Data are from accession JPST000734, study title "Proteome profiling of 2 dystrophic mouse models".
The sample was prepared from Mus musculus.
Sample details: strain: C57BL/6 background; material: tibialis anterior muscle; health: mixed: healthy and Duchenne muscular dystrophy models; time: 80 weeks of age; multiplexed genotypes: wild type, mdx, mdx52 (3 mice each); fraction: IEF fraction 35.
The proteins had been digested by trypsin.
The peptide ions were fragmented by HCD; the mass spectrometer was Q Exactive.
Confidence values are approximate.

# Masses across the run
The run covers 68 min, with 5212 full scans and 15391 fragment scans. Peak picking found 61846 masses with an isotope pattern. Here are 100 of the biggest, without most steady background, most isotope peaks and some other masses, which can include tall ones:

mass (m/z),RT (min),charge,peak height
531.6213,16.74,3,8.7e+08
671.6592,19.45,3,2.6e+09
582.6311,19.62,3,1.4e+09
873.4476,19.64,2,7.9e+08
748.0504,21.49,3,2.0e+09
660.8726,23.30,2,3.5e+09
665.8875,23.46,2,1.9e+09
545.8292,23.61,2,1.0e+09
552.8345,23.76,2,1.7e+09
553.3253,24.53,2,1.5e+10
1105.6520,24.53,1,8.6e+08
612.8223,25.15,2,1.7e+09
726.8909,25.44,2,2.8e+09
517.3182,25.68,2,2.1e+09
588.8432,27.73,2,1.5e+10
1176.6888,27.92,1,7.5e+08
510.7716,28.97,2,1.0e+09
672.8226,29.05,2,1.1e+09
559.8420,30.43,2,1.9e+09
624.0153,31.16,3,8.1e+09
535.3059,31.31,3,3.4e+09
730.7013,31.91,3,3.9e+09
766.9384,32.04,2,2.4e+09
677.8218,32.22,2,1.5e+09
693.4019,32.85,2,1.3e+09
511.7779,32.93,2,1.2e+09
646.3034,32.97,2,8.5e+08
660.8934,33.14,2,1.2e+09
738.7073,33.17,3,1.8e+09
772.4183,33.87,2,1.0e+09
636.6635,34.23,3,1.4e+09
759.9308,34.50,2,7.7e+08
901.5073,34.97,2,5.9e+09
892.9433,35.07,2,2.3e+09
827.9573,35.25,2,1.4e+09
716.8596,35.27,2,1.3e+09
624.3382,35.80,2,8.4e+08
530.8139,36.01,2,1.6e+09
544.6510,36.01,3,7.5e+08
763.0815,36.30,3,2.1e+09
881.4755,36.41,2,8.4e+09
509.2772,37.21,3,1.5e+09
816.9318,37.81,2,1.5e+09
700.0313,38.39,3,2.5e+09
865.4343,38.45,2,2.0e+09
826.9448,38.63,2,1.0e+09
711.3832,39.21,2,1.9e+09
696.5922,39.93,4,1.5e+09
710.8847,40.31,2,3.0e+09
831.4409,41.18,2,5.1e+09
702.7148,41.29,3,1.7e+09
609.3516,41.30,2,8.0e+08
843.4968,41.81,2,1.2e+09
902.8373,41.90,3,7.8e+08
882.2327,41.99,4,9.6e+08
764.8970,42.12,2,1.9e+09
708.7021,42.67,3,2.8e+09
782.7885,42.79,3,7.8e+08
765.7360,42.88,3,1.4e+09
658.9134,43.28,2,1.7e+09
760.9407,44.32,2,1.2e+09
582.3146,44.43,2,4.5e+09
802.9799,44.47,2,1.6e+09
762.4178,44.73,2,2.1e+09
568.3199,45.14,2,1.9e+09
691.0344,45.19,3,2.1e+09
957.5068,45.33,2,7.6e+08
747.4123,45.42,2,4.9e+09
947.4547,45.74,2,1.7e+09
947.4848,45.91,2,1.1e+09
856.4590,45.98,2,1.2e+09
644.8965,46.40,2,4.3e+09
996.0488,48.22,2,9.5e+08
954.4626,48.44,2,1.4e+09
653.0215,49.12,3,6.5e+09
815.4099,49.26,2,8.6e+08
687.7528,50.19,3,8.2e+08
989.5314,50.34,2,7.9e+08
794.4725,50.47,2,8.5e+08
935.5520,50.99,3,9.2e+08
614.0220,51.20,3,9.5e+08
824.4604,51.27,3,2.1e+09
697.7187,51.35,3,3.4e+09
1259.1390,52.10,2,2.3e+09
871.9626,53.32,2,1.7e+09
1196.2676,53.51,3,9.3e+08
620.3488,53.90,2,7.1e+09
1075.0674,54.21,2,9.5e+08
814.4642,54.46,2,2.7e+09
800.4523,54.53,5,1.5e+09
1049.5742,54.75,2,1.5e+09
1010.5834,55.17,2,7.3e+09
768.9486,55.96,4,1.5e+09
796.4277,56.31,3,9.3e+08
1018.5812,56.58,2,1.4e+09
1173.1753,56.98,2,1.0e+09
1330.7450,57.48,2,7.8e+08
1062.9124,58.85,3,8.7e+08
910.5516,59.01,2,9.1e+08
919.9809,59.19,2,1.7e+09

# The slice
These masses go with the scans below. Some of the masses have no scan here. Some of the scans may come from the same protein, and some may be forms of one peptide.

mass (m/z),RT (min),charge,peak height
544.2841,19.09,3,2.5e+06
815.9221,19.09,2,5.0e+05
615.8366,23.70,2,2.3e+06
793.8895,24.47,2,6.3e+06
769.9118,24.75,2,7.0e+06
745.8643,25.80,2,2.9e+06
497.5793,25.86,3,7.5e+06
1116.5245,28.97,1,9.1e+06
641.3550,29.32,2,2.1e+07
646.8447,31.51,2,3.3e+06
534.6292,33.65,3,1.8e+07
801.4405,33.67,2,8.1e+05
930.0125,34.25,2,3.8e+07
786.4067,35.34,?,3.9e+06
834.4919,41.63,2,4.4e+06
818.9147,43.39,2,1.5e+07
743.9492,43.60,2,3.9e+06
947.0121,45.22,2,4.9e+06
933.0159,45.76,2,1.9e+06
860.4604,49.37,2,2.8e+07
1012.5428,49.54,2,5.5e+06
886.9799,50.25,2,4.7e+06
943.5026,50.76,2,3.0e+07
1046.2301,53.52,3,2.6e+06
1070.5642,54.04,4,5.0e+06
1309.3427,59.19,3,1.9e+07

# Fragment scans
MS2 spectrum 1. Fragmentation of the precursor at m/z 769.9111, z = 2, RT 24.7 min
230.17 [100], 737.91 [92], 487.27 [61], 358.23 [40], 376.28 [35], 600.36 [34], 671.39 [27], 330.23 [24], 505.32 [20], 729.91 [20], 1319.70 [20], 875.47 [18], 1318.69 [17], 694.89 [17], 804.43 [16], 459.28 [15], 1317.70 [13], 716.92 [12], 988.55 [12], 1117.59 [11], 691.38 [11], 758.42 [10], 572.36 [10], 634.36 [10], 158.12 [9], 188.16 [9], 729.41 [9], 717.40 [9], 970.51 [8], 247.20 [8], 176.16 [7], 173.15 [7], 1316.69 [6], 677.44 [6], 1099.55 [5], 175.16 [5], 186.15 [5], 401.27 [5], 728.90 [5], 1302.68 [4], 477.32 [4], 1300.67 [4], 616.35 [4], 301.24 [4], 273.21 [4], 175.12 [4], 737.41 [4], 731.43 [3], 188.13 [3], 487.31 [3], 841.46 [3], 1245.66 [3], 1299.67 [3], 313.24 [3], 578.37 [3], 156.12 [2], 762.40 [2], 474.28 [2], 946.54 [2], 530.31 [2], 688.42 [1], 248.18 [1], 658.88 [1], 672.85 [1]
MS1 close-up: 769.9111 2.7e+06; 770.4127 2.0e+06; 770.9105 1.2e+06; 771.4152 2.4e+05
Likeliest peptide: [+229.1629]-QELASM[+15.9949]EEK[+229.1629] - 0.99
From: Transmembrane and coiled-coil domains protein 1 (Tmcc1, Q69ZZ6) (or a close relative)
Peak labels:
intact tag 230.17
parent-CH4SO 2+ 737.91
b2 487.27
b1 358.23
y1 376.28
b3 600.36
b4 671.39
a1 330.23
y2 505.32
y6-CH4SO 875.47
y5-CH4SO 804.43
a2 459.28
y7-CH4SO 988.55
y8-CH4SO 1117.59
b5 758.42
a3 572.36
y3 634.36
b7-CH4SO 970.51
b8-CH4SO 1099.55
y3-H2O 616.35
y2-H2O 487.31
b6-CH4SO 841.46

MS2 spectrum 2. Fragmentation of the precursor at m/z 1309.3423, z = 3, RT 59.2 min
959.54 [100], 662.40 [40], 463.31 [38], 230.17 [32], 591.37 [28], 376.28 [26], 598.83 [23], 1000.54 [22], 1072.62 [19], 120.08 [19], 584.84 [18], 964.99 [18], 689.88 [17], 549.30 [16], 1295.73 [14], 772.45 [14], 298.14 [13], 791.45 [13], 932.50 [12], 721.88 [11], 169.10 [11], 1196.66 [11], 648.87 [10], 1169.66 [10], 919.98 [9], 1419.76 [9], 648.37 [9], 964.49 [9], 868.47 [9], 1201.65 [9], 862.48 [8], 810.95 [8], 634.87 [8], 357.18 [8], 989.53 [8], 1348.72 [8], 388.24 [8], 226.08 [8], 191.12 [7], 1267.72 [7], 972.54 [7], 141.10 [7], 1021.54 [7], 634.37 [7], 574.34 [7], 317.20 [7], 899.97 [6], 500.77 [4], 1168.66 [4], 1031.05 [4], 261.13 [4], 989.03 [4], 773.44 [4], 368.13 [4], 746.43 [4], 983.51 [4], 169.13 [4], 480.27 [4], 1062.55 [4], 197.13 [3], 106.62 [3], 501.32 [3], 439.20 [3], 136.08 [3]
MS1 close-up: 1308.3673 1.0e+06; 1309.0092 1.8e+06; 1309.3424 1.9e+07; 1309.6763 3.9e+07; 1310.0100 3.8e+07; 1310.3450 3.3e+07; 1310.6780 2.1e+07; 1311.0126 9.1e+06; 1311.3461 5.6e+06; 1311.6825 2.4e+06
Likeliest peptide: [+229.1629]-SAIRDNNPVVM[+15.9949]LENELM[+15.9949]YGVAFELPAEAQSK[+229.1629] - 0.99
From: Pyruvate dehydrogenase E1 component subunit beta, mitochondrial (Pdhb, Q9D051)
Peak labels:
y7 959.54
y4 662.40
y2 463.31
intact tag 230.17
y3 591.37
y1 376.28
b9 2+ 598.83
b7 1000.54
y8 1072.62
imm. F 120.08
b15 2+ M+1 964.99
b8 2+ 549.30
b10 1295.73
b5 772.45
internal PAE 298.14
y5 791.45
b11 2+ 721.88
internal PA 169.10
b9 1196.66
b10 2+ M+1 648.87
y11 1419.76
b10 2+ 648.37
b15 2+ 964.49
y9 1201.65
y6 862.48
internal LEN 357.18
y10 1348.72
b2 388.24
a10 1267.72
a7 972.54
internal PA-CO 141.10
y3-NH3 574.34
b1 317.20
b14 2+ 899.97
b7 2+ 500.77
a9 1168.66
internal M[+15.9949]L 261.13
y5-H2O 773.44
internal M[+15.9949]YG 368.13
b7-NH3 983.51
internal PV-CO 169.13
y7 2+ 480.27
internal PV 197.13
b3 501.32
imm. Y 136.08

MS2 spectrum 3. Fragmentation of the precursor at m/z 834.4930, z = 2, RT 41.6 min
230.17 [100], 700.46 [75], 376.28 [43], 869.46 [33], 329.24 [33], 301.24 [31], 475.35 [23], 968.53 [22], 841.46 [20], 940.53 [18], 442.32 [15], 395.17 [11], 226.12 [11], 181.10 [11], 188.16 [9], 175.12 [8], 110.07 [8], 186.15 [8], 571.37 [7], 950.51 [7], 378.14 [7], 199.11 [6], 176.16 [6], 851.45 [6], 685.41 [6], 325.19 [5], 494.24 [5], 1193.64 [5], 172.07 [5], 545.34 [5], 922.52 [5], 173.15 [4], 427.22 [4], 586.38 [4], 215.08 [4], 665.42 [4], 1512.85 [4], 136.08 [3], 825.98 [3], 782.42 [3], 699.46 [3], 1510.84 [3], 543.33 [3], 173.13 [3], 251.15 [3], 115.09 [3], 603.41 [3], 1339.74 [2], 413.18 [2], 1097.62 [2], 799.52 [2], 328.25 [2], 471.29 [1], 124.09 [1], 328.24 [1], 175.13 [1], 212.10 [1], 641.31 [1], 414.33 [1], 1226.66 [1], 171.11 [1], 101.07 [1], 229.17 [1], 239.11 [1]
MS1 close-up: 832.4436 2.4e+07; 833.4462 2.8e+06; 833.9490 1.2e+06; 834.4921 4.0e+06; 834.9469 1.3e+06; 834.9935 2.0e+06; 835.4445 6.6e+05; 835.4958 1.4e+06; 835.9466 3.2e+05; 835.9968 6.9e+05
Likeliest peptide: [+229.1629]-VLED[-18.0106]NSVPQVK[+229.1629] - 0.85
From: Pyruvate dehydrogenase E1 component subunit beta, mitochondrial (Pdhb, Q9D051)
Peak labels:
intact tag 230.17
y4 700.46
y1 376.28
b6 869.46
b1 329.24
a1 301.24
y2 475.35
b7 968.53
a6 841.46
a7 940.53
b2 442.32
internal PQ 226.12
b3 571.37
b7-H2O 950.51
b6-H2O 851.45
internal VPQ 325.19
b9 1193.64
y3-NH3 586.38
parent-NH3 2+ 825.98
b5 782.42
y3 603.41
y10 1339.74
y8 1097.62
y5 799.52
a2 414.33
y9 1226.66
imm. Q 101.07

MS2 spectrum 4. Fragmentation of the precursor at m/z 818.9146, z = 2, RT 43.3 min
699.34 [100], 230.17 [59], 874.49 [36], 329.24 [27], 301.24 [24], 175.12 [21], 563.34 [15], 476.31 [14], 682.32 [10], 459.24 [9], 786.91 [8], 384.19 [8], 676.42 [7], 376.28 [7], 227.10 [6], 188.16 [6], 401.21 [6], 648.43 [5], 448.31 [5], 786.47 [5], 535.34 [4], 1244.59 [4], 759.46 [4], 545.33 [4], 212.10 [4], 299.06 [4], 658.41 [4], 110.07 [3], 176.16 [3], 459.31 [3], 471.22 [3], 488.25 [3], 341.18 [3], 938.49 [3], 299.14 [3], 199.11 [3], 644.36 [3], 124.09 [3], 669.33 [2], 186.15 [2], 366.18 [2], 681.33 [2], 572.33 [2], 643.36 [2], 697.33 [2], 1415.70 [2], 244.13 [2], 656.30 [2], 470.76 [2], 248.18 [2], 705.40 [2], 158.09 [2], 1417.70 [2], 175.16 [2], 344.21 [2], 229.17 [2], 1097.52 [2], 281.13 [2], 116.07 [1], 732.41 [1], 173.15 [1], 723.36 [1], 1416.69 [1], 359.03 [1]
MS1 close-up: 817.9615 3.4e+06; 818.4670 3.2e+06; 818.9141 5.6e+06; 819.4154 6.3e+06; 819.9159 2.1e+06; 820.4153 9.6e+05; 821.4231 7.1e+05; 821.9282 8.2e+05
Likeliest peptide: [+229.1629]-VFSLM[+15.9949]DPNSPER - 0.99
From: Golgi to ER traffic protein 4 homolog (Get4, Q9D1H7)
Peak labels:
y6 699.34
intact tag 230.17
b6-CH4SO 874.49
b1 329.24
a1 301.24
y1 175.12
b3 563.34
b2 476.31
y6-NH3 682.32
y3-NH3 384.19
b4 676.42
internal PE 227.10
y3 401.21
a4 648.43
a2 448.31
a3 535.34
y11-CH4SO 1244.59
b5-CH4SO 759.46
b3-H2O 545.33
internal PN 212.10
b4-H2O 658.41
y4-NH3 471.22
y4 488.25
b6 938.49
internal PNS 299.14
internal PE-CO 199.11
y6-H2O 681.33
y1-NH3 158.09
y10-CH4SO 1097.52
internal PNS-H2O 281.13

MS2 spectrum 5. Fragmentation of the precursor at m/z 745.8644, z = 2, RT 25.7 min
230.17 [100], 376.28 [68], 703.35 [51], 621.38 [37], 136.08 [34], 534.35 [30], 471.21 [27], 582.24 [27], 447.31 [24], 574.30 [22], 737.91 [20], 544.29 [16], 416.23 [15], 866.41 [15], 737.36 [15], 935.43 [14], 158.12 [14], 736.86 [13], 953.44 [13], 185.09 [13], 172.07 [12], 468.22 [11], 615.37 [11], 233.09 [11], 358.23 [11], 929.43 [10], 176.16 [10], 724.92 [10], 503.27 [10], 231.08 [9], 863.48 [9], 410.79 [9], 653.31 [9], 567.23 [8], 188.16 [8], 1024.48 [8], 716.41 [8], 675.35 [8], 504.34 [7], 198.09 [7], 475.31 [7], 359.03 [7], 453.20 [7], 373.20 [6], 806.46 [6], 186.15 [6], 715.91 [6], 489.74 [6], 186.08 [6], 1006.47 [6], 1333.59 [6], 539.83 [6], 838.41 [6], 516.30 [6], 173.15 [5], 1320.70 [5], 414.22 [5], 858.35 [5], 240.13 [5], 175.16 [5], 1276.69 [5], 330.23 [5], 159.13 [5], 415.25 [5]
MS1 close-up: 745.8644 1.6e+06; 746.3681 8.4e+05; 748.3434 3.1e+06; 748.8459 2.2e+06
Likeliest peptide: [+229.1629]-QGEEFEQK[+229.1629] with a calcium ion in place of two protons (+37.947 Da); the site is not settled - 0.90
From: Adenylate kinase isoenzyme 1 (Ak1, Q9R0Y5)
Peak labels:
intact tag 230.17
y1 376.28
b3 582.24
parent-H2O 2+ M+1 737.36
parent-H2O 2+ 736.86
y3-H2O 615.37
b1 358.23
y2 504.34
b5 858.35
a1 330.23
b2 415.25

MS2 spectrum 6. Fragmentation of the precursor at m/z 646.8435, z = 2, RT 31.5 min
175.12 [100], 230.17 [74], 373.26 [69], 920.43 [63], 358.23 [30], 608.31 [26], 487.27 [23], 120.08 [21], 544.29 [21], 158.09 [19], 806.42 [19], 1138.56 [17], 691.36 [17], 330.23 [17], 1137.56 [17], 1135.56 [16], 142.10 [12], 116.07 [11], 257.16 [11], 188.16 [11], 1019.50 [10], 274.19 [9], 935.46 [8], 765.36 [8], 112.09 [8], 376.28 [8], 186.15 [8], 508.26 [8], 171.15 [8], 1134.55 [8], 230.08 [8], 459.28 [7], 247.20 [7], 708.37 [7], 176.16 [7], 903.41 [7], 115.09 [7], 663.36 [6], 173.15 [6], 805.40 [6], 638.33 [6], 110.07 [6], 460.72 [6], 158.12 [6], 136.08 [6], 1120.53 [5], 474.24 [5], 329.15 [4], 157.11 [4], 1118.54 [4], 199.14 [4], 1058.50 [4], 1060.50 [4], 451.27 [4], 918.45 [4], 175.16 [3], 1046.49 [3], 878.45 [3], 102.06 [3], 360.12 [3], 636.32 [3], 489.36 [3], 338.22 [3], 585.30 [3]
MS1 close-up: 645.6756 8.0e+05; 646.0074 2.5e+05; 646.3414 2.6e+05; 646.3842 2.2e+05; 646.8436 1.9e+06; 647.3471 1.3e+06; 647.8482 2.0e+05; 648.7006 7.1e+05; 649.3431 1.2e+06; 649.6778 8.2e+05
Likeliest peptide: [+229.1629]-QEGFNDVVR - 0.99
From: Glutamyl-tRNA(Gln) amidotransferase subunit A, mitochondrial (Qrsl1, Q9CZN8)
Peak labels:
y1 175.12
intact tag 230.17
y3 373.26
b6 920.43
b1 358.23
b2 487.27
imm. F 120.08
b3 544.29
y1-NH3 158.09
y7 806.42
b4 691.36
a1 330.23
y2-NH3 257.16
b7 1019.50
y2 274.19
y8 935.46
imm. R-NH3 112.09
internal VV-CO 171.15
internal ND 230.08
a2 459.28
b6-NH3 903.41
a4 663.36
b5 805.40
parent-NH3 2+ 638.33
internal NDV 329.15
y1-H2O 157.11
internal VV 199.14
imm. E 102.06
y5-NH3 585.30

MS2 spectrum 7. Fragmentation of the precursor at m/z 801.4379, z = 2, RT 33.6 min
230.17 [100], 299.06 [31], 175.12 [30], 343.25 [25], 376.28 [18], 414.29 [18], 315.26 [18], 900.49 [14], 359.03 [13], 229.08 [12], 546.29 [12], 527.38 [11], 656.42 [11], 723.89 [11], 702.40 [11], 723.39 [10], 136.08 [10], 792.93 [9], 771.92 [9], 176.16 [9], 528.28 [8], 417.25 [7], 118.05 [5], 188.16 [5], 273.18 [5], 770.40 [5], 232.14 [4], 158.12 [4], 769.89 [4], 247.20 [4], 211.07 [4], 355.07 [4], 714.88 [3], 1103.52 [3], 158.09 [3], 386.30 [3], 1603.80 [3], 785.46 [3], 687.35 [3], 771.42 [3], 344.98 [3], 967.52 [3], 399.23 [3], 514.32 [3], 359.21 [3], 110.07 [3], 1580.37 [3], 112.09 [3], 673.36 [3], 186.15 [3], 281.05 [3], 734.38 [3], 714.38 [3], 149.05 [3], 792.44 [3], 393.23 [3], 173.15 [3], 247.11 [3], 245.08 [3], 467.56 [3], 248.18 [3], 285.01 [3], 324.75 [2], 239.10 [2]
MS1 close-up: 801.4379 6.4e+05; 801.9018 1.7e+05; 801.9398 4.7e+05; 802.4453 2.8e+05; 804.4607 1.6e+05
Likeliest peptide: [+229.1629]-IALEEDERLER - 0.99
From: EH domain-binding protein 1-like protein 1 (Ehbp1l1, Q99MS7)
Peak labels:
intact tag 230.17
y1 175.12
b1 343.25
b2 414.29
a1 315.26
b6 900.49
b3 527.38
b4 656.42
y5 702.40
parent-NH3 2+ 792.93
internal ERLE 528.28
y3 417.25
b10 2+ M+1 714.88
y1-NH3 158.09
a2 386.30
b5 785.46
y3-H2O 399.23
imm. R-NH3 112.09
b10 2+ 714.38
parent-H2O 2+ 792.44

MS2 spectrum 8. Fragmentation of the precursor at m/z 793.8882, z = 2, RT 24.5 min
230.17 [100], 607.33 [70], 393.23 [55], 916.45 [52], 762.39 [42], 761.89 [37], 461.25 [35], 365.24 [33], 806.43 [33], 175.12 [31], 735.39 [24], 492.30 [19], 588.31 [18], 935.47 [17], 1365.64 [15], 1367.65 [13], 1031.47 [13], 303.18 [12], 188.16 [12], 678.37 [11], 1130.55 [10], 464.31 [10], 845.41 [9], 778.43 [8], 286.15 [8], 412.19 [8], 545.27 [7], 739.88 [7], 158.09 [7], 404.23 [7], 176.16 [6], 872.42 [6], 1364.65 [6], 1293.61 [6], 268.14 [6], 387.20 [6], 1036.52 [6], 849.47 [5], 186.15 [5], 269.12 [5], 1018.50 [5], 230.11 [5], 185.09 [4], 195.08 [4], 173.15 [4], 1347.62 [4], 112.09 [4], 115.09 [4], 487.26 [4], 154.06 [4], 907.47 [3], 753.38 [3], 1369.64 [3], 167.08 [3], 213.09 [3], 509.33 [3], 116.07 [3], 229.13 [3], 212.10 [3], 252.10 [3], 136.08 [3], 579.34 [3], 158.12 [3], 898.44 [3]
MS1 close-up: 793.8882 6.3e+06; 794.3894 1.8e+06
Likeliest peptide: [+229.1629]-YVDAGAETM[+15.9949]TQR - 0.99
From: Adenylate kinase isoenzyme 1 (Ak1, Q9R0Y5)
Peak labels:
intact tag 230.17
b3 607.33
b1 393.23
y9-CH4SO 916.45
parent-CH4SO 2+ M+1 762.39
parent-CH4SO 2+ 761.89
a1 365.24
b6 806.43
y1 175.12
b5 735.39
b2 492.30
y5-CH4SO 588.31
b7 935.47
y10-CH4SO 1031.47
y2 303.18
b4 678.37
y11-CH4SO 1130.55
a2 464.31
y8-CH4SO 845.41
a6 778.43
y2-NH3 286.15
y1-NH3 158.09
y3 404.23
y3-NH3 387.20
b8 1036.52
b8-H2O 1018.50
internal TQ 230.11
imm. R-NH3 112.09
y4-CH4SO 487.26
a7 907.47
internal TQ-H2O 212.10
imm. Y 136.08
a3 579.34

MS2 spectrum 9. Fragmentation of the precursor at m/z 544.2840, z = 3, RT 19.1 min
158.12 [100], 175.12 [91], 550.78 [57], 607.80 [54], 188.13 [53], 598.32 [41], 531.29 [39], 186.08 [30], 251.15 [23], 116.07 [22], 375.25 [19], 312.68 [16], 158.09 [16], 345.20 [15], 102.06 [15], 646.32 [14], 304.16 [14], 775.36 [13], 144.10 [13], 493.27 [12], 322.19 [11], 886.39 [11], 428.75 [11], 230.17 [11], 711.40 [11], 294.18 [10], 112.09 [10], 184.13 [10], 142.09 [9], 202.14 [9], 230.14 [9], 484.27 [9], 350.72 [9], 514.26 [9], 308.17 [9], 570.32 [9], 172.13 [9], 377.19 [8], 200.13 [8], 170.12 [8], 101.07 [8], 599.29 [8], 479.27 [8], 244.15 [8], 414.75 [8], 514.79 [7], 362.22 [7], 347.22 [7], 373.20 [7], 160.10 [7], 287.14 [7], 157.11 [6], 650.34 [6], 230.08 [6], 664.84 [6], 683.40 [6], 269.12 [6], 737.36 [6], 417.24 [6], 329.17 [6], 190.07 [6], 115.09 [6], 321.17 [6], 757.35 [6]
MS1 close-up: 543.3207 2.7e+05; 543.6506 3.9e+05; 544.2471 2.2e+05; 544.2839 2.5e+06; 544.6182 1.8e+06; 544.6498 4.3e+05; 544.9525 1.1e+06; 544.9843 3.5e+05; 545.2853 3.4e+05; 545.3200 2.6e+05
Likeliest peptide: [+229.1629]-DRNLQEDNLER - 0.99
From: Transmembrane emp24 domain-containing protein 1 (Tmed1, Q3V009)
Peak labels:
y1 175.12
b7 2+ 550.78
b8 2+ 607.80
b3-NH3 598.32
y4 531.29
b2 2+ 251.15
y1-NH3 158.09
b1 345.20
imm. E 102.06
y5 646.32
y2 304.16
y6 775.36
b6 2+ 493.27
y7-NH3 886.39
b5 2+ 428.75
intact tag 230.17
b4-NH3 711.40
imm. R-NH3 112.09
b2-NH3 484.27
y4-NH3 514.26
b3 2+ 308.17
imm. Q 101.07
b8-NH3 2+ 599.29
y2-NH3 287.14
y1-H2O 157.11
internal DN 230.08
y3 417.24
y6-H2O 757.35

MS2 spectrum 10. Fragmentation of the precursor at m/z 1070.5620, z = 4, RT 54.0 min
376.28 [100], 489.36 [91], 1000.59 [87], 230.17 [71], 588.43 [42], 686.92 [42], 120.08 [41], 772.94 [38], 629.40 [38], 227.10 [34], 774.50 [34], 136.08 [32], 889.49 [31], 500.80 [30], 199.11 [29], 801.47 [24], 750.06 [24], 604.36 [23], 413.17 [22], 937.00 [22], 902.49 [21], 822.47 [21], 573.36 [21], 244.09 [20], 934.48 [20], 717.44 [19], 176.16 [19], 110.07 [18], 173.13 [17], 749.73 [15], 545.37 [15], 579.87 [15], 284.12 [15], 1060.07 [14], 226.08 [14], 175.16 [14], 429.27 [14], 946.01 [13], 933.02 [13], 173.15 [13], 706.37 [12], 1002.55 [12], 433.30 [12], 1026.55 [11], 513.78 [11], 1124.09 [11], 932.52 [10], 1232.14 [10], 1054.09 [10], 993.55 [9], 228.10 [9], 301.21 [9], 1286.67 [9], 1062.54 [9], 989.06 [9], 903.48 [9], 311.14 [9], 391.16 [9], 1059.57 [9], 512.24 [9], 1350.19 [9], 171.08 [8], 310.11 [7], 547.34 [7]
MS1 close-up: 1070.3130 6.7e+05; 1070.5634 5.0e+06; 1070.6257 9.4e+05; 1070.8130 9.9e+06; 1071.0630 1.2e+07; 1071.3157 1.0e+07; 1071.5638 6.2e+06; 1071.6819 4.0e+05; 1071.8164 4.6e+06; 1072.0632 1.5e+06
Likeliest peptide: [+229.1629]-AQYNLDQFTPVK[+229.1629]IEGYEDQVLITEHGDLGNGK[+229.1629] - 0.90
From: F-actin-capping protein subunit alpha-2 (Capza2, P47754)
Peak labels:
y1 376.28
intact tag 230.17
imm. F 120.08
imm. Y 136.08
y7 889.49
y4 604.36
b6 934.48
y5 717.44
imm. H 110.07
b2 429.27
b12 2+ M+1 933.02
b4 706.37
y2 433.30
y8 1026.55
y8 2+ 513.78
b12 2+ 932.52
b1 301.21
b7 1062.54
b13 2+ 989.06
internal DQF 391.16
internal HGD 310.11
y3 547.34

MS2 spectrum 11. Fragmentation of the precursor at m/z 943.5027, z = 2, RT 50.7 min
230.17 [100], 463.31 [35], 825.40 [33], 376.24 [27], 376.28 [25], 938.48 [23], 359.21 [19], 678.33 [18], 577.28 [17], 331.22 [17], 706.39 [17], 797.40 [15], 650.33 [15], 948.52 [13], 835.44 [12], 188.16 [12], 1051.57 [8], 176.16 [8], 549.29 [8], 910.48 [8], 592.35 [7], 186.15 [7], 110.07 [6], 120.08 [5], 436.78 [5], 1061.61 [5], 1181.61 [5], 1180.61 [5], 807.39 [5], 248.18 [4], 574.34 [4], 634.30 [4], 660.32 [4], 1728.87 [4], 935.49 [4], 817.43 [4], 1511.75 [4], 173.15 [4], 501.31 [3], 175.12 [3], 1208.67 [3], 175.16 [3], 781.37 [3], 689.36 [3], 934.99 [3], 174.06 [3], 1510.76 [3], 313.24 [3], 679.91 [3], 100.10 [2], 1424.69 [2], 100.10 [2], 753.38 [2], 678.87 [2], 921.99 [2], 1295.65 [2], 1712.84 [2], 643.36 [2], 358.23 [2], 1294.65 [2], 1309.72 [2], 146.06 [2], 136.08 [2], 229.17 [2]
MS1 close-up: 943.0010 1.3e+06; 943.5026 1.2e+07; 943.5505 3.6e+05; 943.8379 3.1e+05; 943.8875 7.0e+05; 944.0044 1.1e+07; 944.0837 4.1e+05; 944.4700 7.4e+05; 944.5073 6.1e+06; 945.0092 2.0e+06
Likeliest peptide: [+229.1629]-EW[+31.9898]TFIIENESK[+229.1629] - 0.90
From: EH domain-binding protein 1-like protein 1 (Ehbp1l1, Q99MS7)
Peak labels:
intact tag 230.17
y2 463.31
b4 825.40
y1 376.28
b5 938.48
b1 359.21
b3 678.33
b2 577.28
a1 331.22
y4 706.39
a4 797.40
a3 650.33
y6 948.52
y5 835.44
b6 1051.57
a2 549.29
a5 910.48
y3 592.35
imm. F 120.08
y7 1061.61
b7 M+1 1181.61
b7 1180.61
b4-H2O 807.39
y3-H2O 574.34
b3-H2O 660.32
parent-NH3 2+ M+1 935.49
y5-H2O 817.43
y10-NH3 M+1 1511.75
y8 1208.67
y4-NH3 689.36
parent-NH3 2+ 934.99
y10-NH3 1510.76
b8 M+1 1295.65
b8 1294.65
y9 1309.72

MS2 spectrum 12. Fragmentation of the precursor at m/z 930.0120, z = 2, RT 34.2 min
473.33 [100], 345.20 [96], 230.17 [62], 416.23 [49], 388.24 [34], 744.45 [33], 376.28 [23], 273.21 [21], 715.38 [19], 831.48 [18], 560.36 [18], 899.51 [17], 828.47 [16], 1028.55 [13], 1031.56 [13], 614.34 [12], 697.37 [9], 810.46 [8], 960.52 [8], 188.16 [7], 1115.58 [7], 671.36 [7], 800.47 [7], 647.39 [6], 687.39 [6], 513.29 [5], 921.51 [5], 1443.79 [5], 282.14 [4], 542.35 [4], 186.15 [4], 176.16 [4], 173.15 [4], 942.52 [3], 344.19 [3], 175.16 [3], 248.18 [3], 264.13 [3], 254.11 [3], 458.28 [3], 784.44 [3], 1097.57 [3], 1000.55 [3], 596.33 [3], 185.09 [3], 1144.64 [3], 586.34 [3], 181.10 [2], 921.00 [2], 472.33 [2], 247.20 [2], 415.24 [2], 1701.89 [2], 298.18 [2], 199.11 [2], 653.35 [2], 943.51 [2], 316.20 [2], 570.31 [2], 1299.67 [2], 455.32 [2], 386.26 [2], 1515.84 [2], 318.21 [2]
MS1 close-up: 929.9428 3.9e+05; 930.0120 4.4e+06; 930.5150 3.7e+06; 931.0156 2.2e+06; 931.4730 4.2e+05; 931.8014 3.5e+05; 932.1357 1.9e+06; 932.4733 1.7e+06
Likeliest peptide: [+229.1629]-DAPTTLAESPSSPK[+229.1629] - 0.99
From: Nascent polypeptide-associated complex subunit alpha, muscle-specific form (Naca, P70670)
Peak labels:
y2 473.33
b1 345.20
intact tag 230.17
b2 416.23
a2 388.24
y5 744.45
y1 376.28
b5 715.38
y6 831.48
y3 560.36
b7 899.51
b6 828.47
b8 1028.55
y8 1031.56
b4 614.34
b5-H2O 697.37
b6-H2O 810.46
y7 960.52
b9 1115.58
a6 800.47
y4 647.39
a5 687.39
b3 513.29
parent-H2O 2+ M+1 921.51
y12 1443.79
y3-H2O 542.35
y7-H2O 942.52
b9-H2O 1097.57
a8 1000.55
b4-H2O 596.33
internal SP 185.09
y9 1144.64
a4 586.34
internal PT-H2O 181.10
parent-H2O 2+ 921.00
internal PT 199.11
b11 1299.67
y2-H2O 455.32

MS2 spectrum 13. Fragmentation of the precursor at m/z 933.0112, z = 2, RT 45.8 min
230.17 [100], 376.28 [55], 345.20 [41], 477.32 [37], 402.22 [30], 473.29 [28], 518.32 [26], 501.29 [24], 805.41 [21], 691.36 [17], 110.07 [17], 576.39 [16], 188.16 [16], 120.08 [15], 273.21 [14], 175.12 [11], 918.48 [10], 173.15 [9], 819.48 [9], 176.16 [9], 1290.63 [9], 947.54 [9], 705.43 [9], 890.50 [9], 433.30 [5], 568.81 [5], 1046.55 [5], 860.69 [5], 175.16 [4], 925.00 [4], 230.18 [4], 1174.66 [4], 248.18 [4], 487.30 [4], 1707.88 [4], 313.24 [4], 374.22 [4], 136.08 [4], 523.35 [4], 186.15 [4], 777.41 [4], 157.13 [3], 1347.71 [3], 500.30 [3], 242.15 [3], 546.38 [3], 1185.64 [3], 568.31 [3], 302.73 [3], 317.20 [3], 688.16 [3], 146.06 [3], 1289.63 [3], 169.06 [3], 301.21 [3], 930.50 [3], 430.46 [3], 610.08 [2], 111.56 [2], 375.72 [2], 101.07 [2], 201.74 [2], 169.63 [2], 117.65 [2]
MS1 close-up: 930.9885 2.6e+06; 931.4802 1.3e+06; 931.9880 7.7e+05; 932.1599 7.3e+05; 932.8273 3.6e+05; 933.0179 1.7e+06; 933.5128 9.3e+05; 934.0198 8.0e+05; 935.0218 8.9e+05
Likeliest peptide: [+229.1629]-DGVW[+3.9949]NLQNEVTK[+229.1629] - 0.90
From: Pre-mRNA-processing-splicing factor 8 (Prpf8, Q99PV0)
Peak labels:
intact tag 230.17
y1 376.28
b1 345.20
y2 477.32
b2 402.22
a3 473.29
b3 501.29
b5 805.41
b4 691.36
y3 576.39
b6 918.48
y5 819.48
y6 947.54
y4 705.43
a6 890.50
b7 1046.55
y8 1174.66
a2 374.22
a5 777.41
y9-NH3 1347.71
internal LQ 242.15
a1 317.20
b9 1289.63
y6-NH3 930.50
imm. Q 101.07

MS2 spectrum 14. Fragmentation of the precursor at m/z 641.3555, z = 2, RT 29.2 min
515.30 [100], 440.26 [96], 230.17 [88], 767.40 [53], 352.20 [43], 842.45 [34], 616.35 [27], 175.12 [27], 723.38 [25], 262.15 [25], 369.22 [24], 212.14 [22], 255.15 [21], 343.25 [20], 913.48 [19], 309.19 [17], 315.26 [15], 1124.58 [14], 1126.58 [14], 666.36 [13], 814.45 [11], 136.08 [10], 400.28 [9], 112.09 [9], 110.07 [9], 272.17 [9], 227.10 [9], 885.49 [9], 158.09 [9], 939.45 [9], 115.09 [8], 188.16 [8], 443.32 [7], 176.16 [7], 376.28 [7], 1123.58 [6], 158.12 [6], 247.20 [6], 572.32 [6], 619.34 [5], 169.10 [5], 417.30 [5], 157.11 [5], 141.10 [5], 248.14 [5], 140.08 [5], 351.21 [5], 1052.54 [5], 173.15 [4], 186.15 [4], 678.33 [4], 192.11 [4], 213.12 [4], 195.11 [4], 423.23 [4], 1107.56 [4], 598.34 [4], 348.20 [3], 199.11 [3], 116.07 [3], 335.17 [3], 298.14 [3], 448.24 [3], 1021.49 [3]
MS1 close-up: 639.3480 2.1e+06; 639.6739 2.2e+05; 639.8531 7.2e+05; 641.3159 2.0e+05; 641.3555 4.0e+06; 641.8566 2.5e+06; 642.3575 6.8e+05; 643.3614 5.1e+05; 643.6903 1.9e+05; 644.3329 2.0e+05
Likeliest peptide: [+229.1629]-LGDTPEAPPR - 0.99
From: EH domain-binding protein 1-like protein 1 (Ehbp1l1, Q99MS7)
Peak labels:
b3 515.30
y4 440.26
intact tag 230.17
y7 767.40
y3-NH3 352.20
b6 842.45
b4 616.35
y1 175.12
y3 369.22
y2-NH3 255.15
b1 343.25
b7 913.48
a1 315.26
y6 666.36
a6 814.45
b2 400.28
imm. R-NH3 112.09
y2 272.17
internal PE 227.10
a7 885.49
y1-NH3 158.09
y9 939.45
internal AP 169.10
y1-H2O 157.11
internal AP-CO 141.10
y3-H2O 351.21
internal PP 195.11
y4-NH3 423.23
b4-H2O 598.34
internal TP 199.11
internal PEA 298.14

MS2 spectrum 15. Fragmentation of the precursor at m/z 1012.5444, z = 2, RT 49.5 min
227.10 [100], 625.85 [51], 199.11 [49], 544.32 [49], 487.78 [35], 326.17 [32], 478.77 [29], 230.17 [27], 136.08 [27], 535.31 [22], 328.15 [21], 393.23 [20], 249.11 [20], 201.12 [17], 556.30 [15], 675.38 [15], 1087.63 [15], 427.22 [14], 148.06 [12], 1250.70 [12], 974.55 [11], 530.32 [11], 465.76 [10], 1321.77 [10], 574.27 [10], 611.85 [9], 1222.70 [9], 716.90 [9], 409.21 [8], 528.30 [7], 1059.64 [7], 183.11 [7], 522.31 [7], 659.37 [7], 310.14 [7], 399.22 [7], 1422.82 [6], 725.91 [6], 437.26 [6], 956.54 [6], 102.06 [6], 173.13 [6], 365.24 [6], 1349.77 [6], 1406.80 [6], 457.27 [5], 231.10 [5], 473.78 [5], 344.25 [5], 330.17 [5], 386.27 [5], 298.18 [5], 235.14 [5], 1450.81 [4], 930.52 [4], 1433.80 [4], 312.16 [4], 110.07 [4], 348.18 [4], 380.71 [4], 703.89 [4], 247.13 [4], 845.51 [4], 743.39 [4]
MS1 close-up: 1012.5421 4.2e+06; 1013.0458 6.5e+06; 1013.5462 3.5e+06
Likeliest peptide: [+229.1629]-RGSETLTLYVTPEVTE - 0.99
From: Serine protease HTRA2, mitochondrial (Htra2, Q9JIY5)
Peak labels:
b9 2+ 625.85
b8 2+ 544.32
internal PEV 326.17
intact tag 230.17
imm. Y 136.08
b8-H2O 2+ 535.31
internal TPE 328.15
y2 249.11
b10 2+ 675.38
b8 1087.63
internal VTPE 427.22
y1 148.06
b9 1250.70
b7 974.55
b3 530.32
a10 1321.77
y5 574.27
a9 1222.70
b11-H2O 2+ 716.90
a8 1059.64
b4 659.37
internal TPE-H2O 310.14
a11 1422.82
b11 2+ 725.91
b7-H2O 956.54
imm. E 102.06
b10 1349.77
y2-H2O 231.10
y3-H2O 330.17
b1 386.27
internal VTP 298.18
b11 1450.81
b11-NH3 1433.80
y3 348.18
b5-NH3 743.39

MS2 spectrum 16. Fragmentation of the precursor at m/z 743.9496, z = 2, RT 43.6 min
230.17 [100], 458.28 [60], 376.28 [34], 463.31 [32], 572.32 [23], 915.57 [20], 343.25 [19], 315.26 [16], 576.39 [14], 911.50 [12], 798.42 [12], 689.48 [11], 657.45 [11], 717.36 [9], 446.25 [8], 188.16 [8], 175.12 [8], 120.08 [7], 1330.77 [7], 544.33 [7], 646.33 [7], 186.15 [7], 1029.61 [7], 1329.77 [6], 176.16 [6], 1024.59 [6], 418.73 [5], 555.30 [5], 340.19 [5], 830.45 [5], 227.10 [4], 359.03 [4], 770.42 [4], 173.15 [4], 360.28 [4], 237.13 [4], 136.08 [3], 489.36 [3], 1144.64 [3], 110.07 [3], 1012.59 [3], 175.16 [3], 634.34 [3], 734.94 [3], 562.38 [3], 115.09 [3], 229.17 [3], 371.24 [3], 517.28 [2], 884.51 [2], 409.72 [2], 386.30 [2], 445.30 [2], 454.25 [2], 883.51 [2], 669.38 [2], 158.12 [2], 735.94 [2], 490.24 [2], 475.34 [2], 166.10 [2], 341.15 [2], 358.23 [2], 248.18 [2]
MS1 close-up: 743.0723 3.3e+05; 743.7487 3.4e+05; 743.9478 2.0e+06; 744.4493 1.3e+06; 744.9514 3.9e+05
Likeliest peptide: [+229.1629]-IDNPELISK[+229.1629] - 0.99
From: Endoplasmic reticulum membrane adapter protein XK (Xk, Q9QXY7)
Peak labels:
intact tag 230.17
b2 458.28
y1 376.28
y2 463.31
b3 572.32
y6 915.57
b1 343.25
a1 315.26
y3 576.39
b6 911.50
b5 798.42
y4 689.48
a3 544.33
y7 1029.61
b7 1024.59
b3-NH3 555.30
internal PEL 340.19
internal PE 227.10
a5 770.42
y8 1144.64
y7-NH3 1012.59
parent-H2O 2+ 734.94
a6 M+1 884.51
y2-H2O 445.30
a6 883.51
b4 669.38
internal NPE 341.15

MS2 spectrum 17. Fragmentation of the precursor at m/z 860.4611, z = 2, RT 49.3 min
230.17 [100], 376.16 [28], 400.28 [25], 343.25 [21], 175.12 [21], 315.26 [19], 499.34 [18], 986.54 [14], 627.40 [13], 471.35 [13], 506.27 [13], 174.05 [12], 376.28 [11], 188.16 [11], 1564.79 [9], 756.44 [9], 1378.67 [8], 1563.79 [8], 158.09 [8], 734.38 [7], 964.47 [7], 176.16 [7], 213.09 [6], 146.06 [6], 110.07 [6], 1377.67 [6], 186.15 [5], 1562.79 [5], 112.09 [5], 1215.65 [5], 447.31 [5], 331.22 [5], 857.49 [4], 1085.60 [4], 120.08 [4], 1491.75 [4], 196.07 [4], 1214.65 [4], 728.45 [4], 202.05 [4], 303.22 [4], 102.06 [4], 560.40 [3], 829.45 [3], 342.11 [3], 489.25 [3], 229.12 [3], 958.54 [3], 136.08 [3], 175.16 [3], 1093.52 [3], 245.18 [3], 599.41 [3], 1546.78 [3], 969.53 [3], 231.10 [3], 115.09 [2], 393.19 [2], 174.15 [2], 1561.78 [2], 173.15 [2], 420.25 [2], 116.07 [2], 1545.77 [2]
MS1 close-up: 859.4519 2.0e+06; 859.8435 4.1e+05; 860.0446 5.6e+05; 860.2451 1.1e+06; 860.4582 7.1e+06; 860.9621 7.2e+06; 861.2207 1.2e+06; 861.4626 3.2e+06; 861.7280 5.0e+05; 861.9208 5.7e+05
Likeliest peptide: [+229.1629]-LGVQETEVEIW[+31.9898]R - 0.90
From: EH domain-binding protein 1-like protein 1 (Ehbp1l1, Q99MS7)
Peak labels:
intact tag 230.17
y2-NH3 376.16
b2 400.28
b1 343.25
y1 175.12
a1 315.26
b3 499.34
b7 986.54
b4 627.40
a3 471.35
y3 506.27
b5 756.44
y11 M+1 1378.67
y1-NH3 158.09
y5 734.38
y7 964.47
internal ET-H2O 213.09
y11 1377.67
imm. R-NH3 112.09
b9 M+1 1215.65
b6 857.49
b8 1085.60
b9 1214.65
a5 728.45
imm. E 102.06
y3-NH3 489.25
internal EV 229.12
a7 958.54
y8 1093.52
a4 599.41
internal ET 231.10
y2 393.19

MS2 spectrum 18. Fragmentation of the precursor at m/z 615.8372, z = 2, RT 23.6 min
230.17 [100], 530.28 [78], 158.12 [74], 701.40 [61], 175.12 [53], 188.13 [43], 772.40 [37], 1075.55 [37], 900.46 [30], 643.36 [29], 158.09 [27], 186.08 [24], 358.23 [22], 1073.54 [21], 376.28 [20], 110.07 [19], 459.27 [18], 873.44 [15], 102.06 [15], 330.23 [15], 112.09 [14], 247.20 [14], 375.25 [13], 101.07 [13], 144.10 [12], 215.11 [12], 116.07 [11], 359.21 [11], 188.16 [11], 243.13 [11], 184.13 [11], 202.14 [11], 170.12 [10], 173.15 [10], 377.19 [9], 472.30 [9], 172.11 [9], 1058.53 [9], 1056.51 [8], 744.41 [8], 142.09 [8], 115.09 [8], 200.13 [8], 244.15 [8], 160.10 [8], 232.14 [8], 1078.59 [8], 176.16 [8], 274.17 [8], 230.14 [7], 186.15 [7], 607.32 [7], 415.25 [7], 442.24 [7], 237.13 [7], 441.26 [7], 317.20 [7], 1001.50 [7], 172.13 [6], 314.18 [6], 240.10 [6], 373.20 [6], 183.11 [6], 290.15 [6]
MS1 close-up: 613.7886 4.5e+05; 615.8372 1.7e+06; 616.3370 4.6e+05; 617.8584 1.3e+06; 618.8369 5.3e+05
Likeliest peptide: [+229.1629]-QGDLEQVGR - 0.99
From: Protein phosphatase 1 regulatory subunit 27 (Ppp1r27, Q9D119)
Peak labels:
intact tag 230.17
b3 530.28
y6 701.40
y1 175.12
b5 772.40
b6 900.46
b4 643.36
y1-NH3 158.09
b1 358.23
y4 459.27
y8 873.44
imm. E 102.06
a1 330.23
imm. R-NH3 112.09
imm. Q 101.07
y2-NH3 215.11
a5 744.41
y2 232.14
y4 2+ 230.14
parent-NH3 2+ 607.32
b2 415.25
y4-NH3 442.24
y4-H2O 441.26
y3-NH3 314.18

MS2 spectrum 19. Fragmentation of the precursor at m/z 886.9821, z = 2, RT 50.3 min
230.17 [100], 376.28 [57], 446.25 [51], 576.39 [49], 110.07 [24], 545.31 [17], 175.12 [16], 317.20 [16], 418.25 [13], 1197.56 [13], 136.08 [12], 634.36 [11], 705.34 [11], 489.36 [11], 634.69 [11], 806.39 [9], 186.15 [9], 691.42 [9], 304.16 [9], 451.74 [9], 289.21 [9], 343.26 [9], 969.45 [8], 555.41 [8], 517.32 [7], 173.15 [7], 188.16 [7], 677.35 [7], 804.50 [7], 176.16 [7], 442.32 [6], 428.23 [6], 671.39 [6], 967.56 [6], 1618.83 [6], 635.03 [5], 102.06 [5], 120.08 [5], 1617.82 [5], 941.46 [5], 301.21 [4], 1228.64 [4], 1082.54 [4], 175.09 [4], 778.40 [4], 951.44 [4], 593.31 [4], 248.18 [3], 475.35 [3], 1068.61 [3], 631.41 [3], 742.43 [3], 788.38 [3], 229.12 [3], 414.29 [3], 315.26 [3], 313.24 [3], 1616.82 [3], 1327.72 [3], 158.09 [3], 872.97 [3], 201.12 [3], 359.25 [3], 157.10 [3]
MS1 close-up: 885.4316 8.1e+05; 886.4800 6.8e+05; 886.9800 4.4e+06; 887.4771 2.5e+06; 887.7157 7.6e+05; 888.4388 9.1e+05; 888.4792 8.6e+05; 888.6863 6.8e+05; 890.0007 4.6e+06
Likeliest peptide: [+229.1629]-SEVC[+57.0215]TYLDSLK[+229.1629] - 0.99
From: Adenylate kinase isoenzyme 1 (Ak1, Q9R0Y5)
Peak labels:
intact tag 230.17
y1 376.28
b2 446.25
y3 576.39
b3 545.31
b1 317.20
a2 418.25
b8 1197.56
imm. Y 136.08
b4 705.34
y2 489.36
b5 806.39
y4 691.42
a1 289.21
b6 969.45
a3 517.32
a4 677.35
y5 804.50
b2-H2O 428.23
y6 967.56
imm. E 102.06
a6 941.46
y8 1228.64
b7 1082.54
a5 778.40
b6-H2O 951.44
y7 1068.61
b5-H2O 788.38
internal EV 229.12
y9 1327.72
internal SL 201.12
y1-NH3 359.25

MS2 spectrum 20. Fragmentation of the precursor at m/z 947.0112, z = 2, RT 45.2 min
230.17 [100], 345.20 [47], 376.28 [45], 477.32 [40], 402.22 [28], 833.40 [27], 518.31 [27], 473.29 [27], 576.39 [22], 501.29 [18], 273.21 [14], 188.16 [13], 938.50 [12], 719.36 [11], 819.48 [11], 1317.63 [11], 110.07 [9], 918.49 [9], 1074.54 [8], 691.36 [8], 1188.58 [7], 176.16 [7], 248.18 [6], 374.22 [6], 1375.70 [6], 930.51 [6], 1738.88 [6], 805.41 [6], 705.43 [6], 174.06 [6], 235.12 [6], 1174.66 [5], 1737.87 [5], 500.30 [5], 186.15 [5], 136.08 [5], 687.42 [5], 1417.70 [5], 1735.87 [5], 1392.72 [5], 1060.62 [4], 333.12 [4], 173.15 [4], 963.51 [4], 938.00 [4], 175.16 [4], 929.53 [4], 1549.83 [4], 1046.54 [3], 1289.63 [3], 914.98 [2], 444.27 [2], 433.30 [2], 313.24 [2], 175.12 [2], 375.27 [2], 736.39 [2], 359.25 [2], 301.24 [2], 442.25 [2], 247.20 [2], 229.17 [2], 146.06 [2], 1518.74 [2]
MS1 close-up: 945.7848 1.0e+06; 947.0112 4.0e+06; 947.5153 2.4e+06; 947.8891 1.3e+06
Relative to scan 13, the neutral mass is about 28.00 Da heavier. The peaks in common include scan 13's b2, b3, y1, y2, y3, y4, y5 and y8. Shifted by that mass: that scan's b4 to 719.36, b5 to 833.40, b7 to 1074.54, b9 to 1317.63.
Likeliest peptide: [+229.1629]-DGVW[+31.9898]NLQNEVTK[+229.1629] - 0.90
From: Pre-mRNA-processing-splicing factor 8 (Prpf8, Q99PV0)
Peak labels:
intact tag 230.17
b1 345.20
y1 376.28
y2 477.32
b2 402.22
b5 833.40
a3 473.29
y3 576.39
b3 501.29
parent-NH3 2+ 938.50
b4 719.36
y5 819.48
b9 1317.63
b7 1074.54
a4 691.36
b8 1188.58
a2 374.22
y9-NH3 1375.70
y6-NH3 930.51
a5 805.41
y4 705.43
y8 1174.66
y4-H2O 687.42
y7 1060.62
internal W[+31.9898]N 333.12
parent-H2O 2+ 938.00
y6-H2O 929.53
a9 1289.63
y1-NH3 359.25

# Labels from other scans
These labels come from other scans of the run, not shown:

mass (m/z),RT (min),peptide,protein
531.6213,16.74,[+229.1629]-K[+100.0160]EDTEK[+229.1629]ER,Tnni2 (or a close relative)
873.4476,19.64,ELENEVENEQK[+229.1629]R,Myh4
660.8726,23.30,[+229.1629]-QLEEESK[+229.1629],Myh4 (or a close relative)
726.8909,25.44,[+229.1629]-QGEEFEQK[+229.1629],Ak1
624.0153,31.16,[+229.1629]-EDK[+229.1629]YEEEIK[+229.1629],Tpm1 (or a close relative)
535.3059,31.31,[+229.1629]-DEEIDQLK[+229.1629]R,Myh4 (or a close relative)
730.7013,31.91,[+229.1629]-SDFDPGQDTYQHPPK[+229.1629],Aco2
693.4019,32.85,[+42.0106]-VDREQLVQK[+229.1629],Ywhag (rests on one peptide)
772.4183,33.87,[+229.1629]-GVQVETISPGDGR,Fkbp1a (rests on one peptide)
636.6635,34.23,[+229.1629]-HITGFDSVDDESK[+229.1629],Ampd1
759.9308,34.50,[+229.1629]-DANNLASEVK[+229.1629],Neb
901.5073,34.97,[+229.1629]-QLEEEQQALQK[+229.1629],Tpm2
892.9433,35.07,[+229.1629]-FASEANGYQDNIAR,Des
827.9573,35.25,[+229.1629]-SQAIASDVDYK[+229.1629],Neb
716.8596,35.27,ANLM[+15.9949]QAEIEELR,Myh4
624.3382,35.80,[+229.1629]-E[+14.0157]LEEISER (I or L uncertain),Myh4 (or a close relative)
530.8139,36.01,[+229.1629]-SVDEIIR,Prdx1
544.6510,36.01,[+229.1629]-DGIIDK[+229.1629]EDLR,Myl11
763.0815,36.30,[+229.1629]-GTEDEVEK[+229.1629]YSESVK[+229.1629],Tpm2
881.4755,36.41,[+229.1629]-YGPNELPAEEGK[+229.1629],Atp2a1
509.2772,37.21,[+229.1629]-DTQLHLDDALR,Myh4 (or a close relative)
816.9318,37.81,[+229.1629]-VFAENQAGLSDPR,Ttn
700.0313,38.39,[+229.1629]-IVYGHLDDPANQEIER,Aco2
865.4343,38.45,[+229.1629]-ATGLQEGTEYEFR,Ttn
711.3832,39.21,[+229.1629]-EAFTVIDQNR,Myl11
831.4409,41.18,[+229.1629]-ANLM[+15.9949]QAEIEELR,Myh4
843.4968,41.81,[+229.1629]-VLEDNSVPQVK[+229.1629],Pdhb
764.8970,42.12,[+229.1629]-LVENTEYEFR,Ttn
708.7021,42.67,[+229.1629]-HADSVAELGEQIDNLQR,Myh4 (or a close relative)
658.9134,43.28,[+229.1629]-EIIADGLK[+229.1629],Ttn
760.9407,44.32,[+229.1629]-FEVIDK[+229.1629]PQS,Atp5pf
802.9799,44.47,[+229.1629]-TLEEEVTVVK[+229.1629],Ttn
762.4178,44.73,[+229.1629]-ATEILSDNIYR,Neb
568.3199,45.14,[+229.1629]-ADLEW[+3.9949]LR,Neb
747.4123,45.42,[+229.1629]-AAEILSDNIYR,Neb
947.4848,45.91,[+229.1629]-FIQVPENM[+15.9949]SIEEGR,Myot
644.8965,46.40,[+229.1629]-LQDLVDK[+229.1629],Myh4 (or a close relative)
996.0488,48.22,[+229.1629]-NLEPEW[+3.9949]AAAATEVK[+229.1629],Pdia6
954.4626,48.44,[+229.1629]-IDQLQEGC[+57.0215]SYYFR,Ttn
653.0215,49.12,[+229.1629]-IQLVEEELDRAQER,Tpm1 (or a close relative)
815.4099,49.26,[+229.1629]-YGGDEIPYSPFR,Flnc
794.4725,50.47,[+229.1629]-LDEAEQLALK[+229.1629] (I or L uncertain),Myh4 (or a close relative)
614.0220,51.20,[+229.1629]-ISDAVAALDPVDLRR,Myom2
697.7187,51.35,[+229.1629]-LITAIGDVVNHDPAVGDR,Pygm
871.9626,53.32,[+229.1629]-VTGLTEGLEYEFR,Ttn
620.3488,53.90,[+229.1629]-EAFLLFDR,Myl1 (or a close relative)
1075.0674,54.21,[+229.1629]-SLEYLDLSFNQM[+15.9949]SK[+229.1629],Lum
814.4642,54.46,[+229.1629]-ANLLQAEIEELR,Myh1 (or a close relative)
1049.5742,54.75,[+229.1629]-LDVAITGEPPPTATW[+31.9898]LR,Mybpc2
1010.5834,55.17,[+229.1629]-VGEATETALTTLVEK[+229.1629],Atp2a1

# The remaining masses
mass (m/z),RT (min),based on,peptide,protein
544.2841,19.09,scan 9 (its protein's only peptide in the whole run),[+229.1629]-DRNLQEDNLER,Tmed1 (rests on one peptide)
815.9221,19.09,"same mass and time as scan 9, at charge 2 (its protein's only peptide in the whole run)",[+229.1629]-DRNLQEDNLER,Tmed1 (rests on one peptide)
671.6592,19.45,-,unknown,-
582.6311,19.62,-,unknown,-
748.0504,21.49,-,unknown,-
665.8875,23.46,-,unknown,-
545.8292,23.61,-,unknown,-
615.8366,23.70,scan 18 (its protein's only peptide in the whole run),[+229.1629]-QGDLEQVGR,Ppp1r27 (rests on one peptide)
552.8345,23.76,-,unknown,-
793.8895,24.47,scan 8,[+229.1629]-YVDAGAETM[+15.9949]TQR,Ak1
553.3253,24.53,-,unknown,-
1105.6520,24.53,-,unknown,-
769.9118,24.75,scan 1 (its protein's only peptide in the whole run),[+229.1629]-QELASM[+15.9949]EEK[+229.1629],Tmcc1 (or a close relative) (rests on one peptide)
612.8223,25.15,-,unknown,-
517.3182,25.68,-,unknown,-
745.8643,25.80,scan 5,[+229.1629]-QGEEFEQK[+229.1629] with a calcium ion in place of two protons (+37.947 Da); the site is not settled,Ak1
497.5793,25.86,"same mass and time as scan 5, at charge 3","[+229.1629]-QGEEFEQK[+229.1629], carrying a calcium ion in place of two protons (+37.947 Da) at an undetermined site",Ak1
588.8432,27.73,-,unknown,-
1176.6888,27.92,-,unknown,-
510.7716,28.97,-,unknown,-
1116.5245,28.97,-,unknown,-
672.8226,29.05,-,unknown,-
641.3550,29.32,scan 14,[+229.1629]-LGDTPEAPPR,Ehbp1l1
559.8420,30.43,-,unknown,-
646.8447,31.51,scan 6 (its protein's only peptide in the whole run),[+229.1629]-QEGFNDVVR,Qrsl1 (rests on one peptide)
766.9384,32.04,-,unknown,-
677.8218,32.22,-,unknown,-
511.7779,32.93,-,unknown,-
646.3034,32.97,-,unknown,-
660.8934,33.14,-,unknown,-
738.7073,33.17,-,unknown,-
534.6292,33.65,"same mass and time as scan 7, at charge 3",[+229.1629]-IALEEDERLER,Ehbp1l1
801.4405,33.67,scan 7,[+229.1629]-IALEEDERLER,Ehbp1l1
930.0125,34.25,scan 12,[+229.1629]-DAPTTLAESPSSPK[+229.1629],Naca
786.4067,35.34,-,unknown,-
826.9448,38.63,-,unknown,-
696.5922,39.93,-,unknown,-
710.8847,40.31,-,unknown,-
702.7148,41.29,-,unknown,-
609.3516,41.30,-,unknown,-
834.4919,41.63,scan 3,[+229.1629]-VLED[-18.0106]NSVPQVK[+229.1629],Pdhb
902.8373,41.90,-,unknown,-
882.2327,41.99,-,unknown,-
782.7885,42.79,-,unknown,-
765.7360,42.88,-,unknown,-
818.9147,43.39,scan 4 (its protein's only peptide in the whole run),[+229.1629]-VFSLM[+15.9949]DPNSPER,Get4 (rests on one peptide)
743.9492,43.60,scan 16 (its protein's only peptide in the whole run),[+229.1629]-IDNPELISK[+229.1629],Xk (rests on one peptide)
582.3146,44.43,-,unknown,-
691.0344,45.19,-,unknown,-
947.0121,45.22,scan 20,[+229.1629]-DGVW[+31.9898]NLQNEVTK[+229.1629],Prpf8
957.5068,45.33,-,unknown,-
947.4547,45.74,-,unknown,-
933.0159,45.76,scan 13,[+229.1629]-DGVW[+3.9949]NLQNEVTK[+229.1629],Prpf8
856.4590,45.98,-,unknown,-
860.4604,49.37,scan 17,[+229.1629]-LGVQETEVEIW[+31.9898]R,Ehbp1l1
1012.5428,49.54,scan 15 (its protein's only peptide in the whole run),[+229.1629]-RGSETLTLYVTPEVTE,Htra2 (rests on one peptide)
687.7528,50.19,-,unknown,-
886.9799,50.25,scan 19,[+229.1629]-SEVC[+57.0215]TYLDSLK[+229.1629],Ak1
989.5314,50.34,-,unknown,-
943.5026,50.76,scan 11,[+229.1629]-EW[+31.9898]TFIIENESK[+229.1629],Ehbp1l1
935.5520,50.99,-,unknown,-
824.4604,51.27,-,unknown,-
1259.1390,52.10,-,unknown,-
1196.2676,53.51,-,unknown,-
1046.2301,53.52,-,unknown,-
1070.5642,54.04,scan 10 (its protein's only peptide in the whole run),[+229.1629]-AQYNLDQFTPVK[+229.1629]IEGYEDQVLITEHGDLGNGK[+229.1629],Capza2 (rests on one peptide)
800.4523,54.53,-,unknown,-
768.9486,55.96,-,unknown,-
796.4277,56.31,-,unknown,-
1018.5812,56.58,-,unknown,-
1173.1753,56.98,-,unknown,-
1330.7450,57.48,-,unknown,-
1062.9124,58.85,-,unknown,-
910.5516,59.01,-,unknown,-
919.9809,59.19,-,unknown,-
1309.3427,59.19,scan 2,[+229.1629]-SAIRDNNPVVM[+15.9949]LENELM[+15.9949]YGVAFELPAEAQSK[+229.1629],Pdhb

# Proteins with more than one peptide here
- Scans 2 and 3: 2 peptides of Pyruvate dehydrogenase E1 component subunit beta, mitochondrial (Pdhb, Q9D051). These scans cover residues 189-219 and 337-347 of its 359 residues.
- Scans 5, 8 and 19: 3 peptides of Adenylate kinase isoenzyme 1 (Ak1, Q9R0Y5). These scans cover residues 101-108, 117-128 and 184-194 of its 194 residues.
- Scans 7, 11, 14 and 17: 4 peptides of EH domain-binding protein 1-like protein 1 (Ehbp1l1, Q99MS7). These scans cover residues 97-107, 445-454, 730-741 and 1684-1694 of its 1716 residues.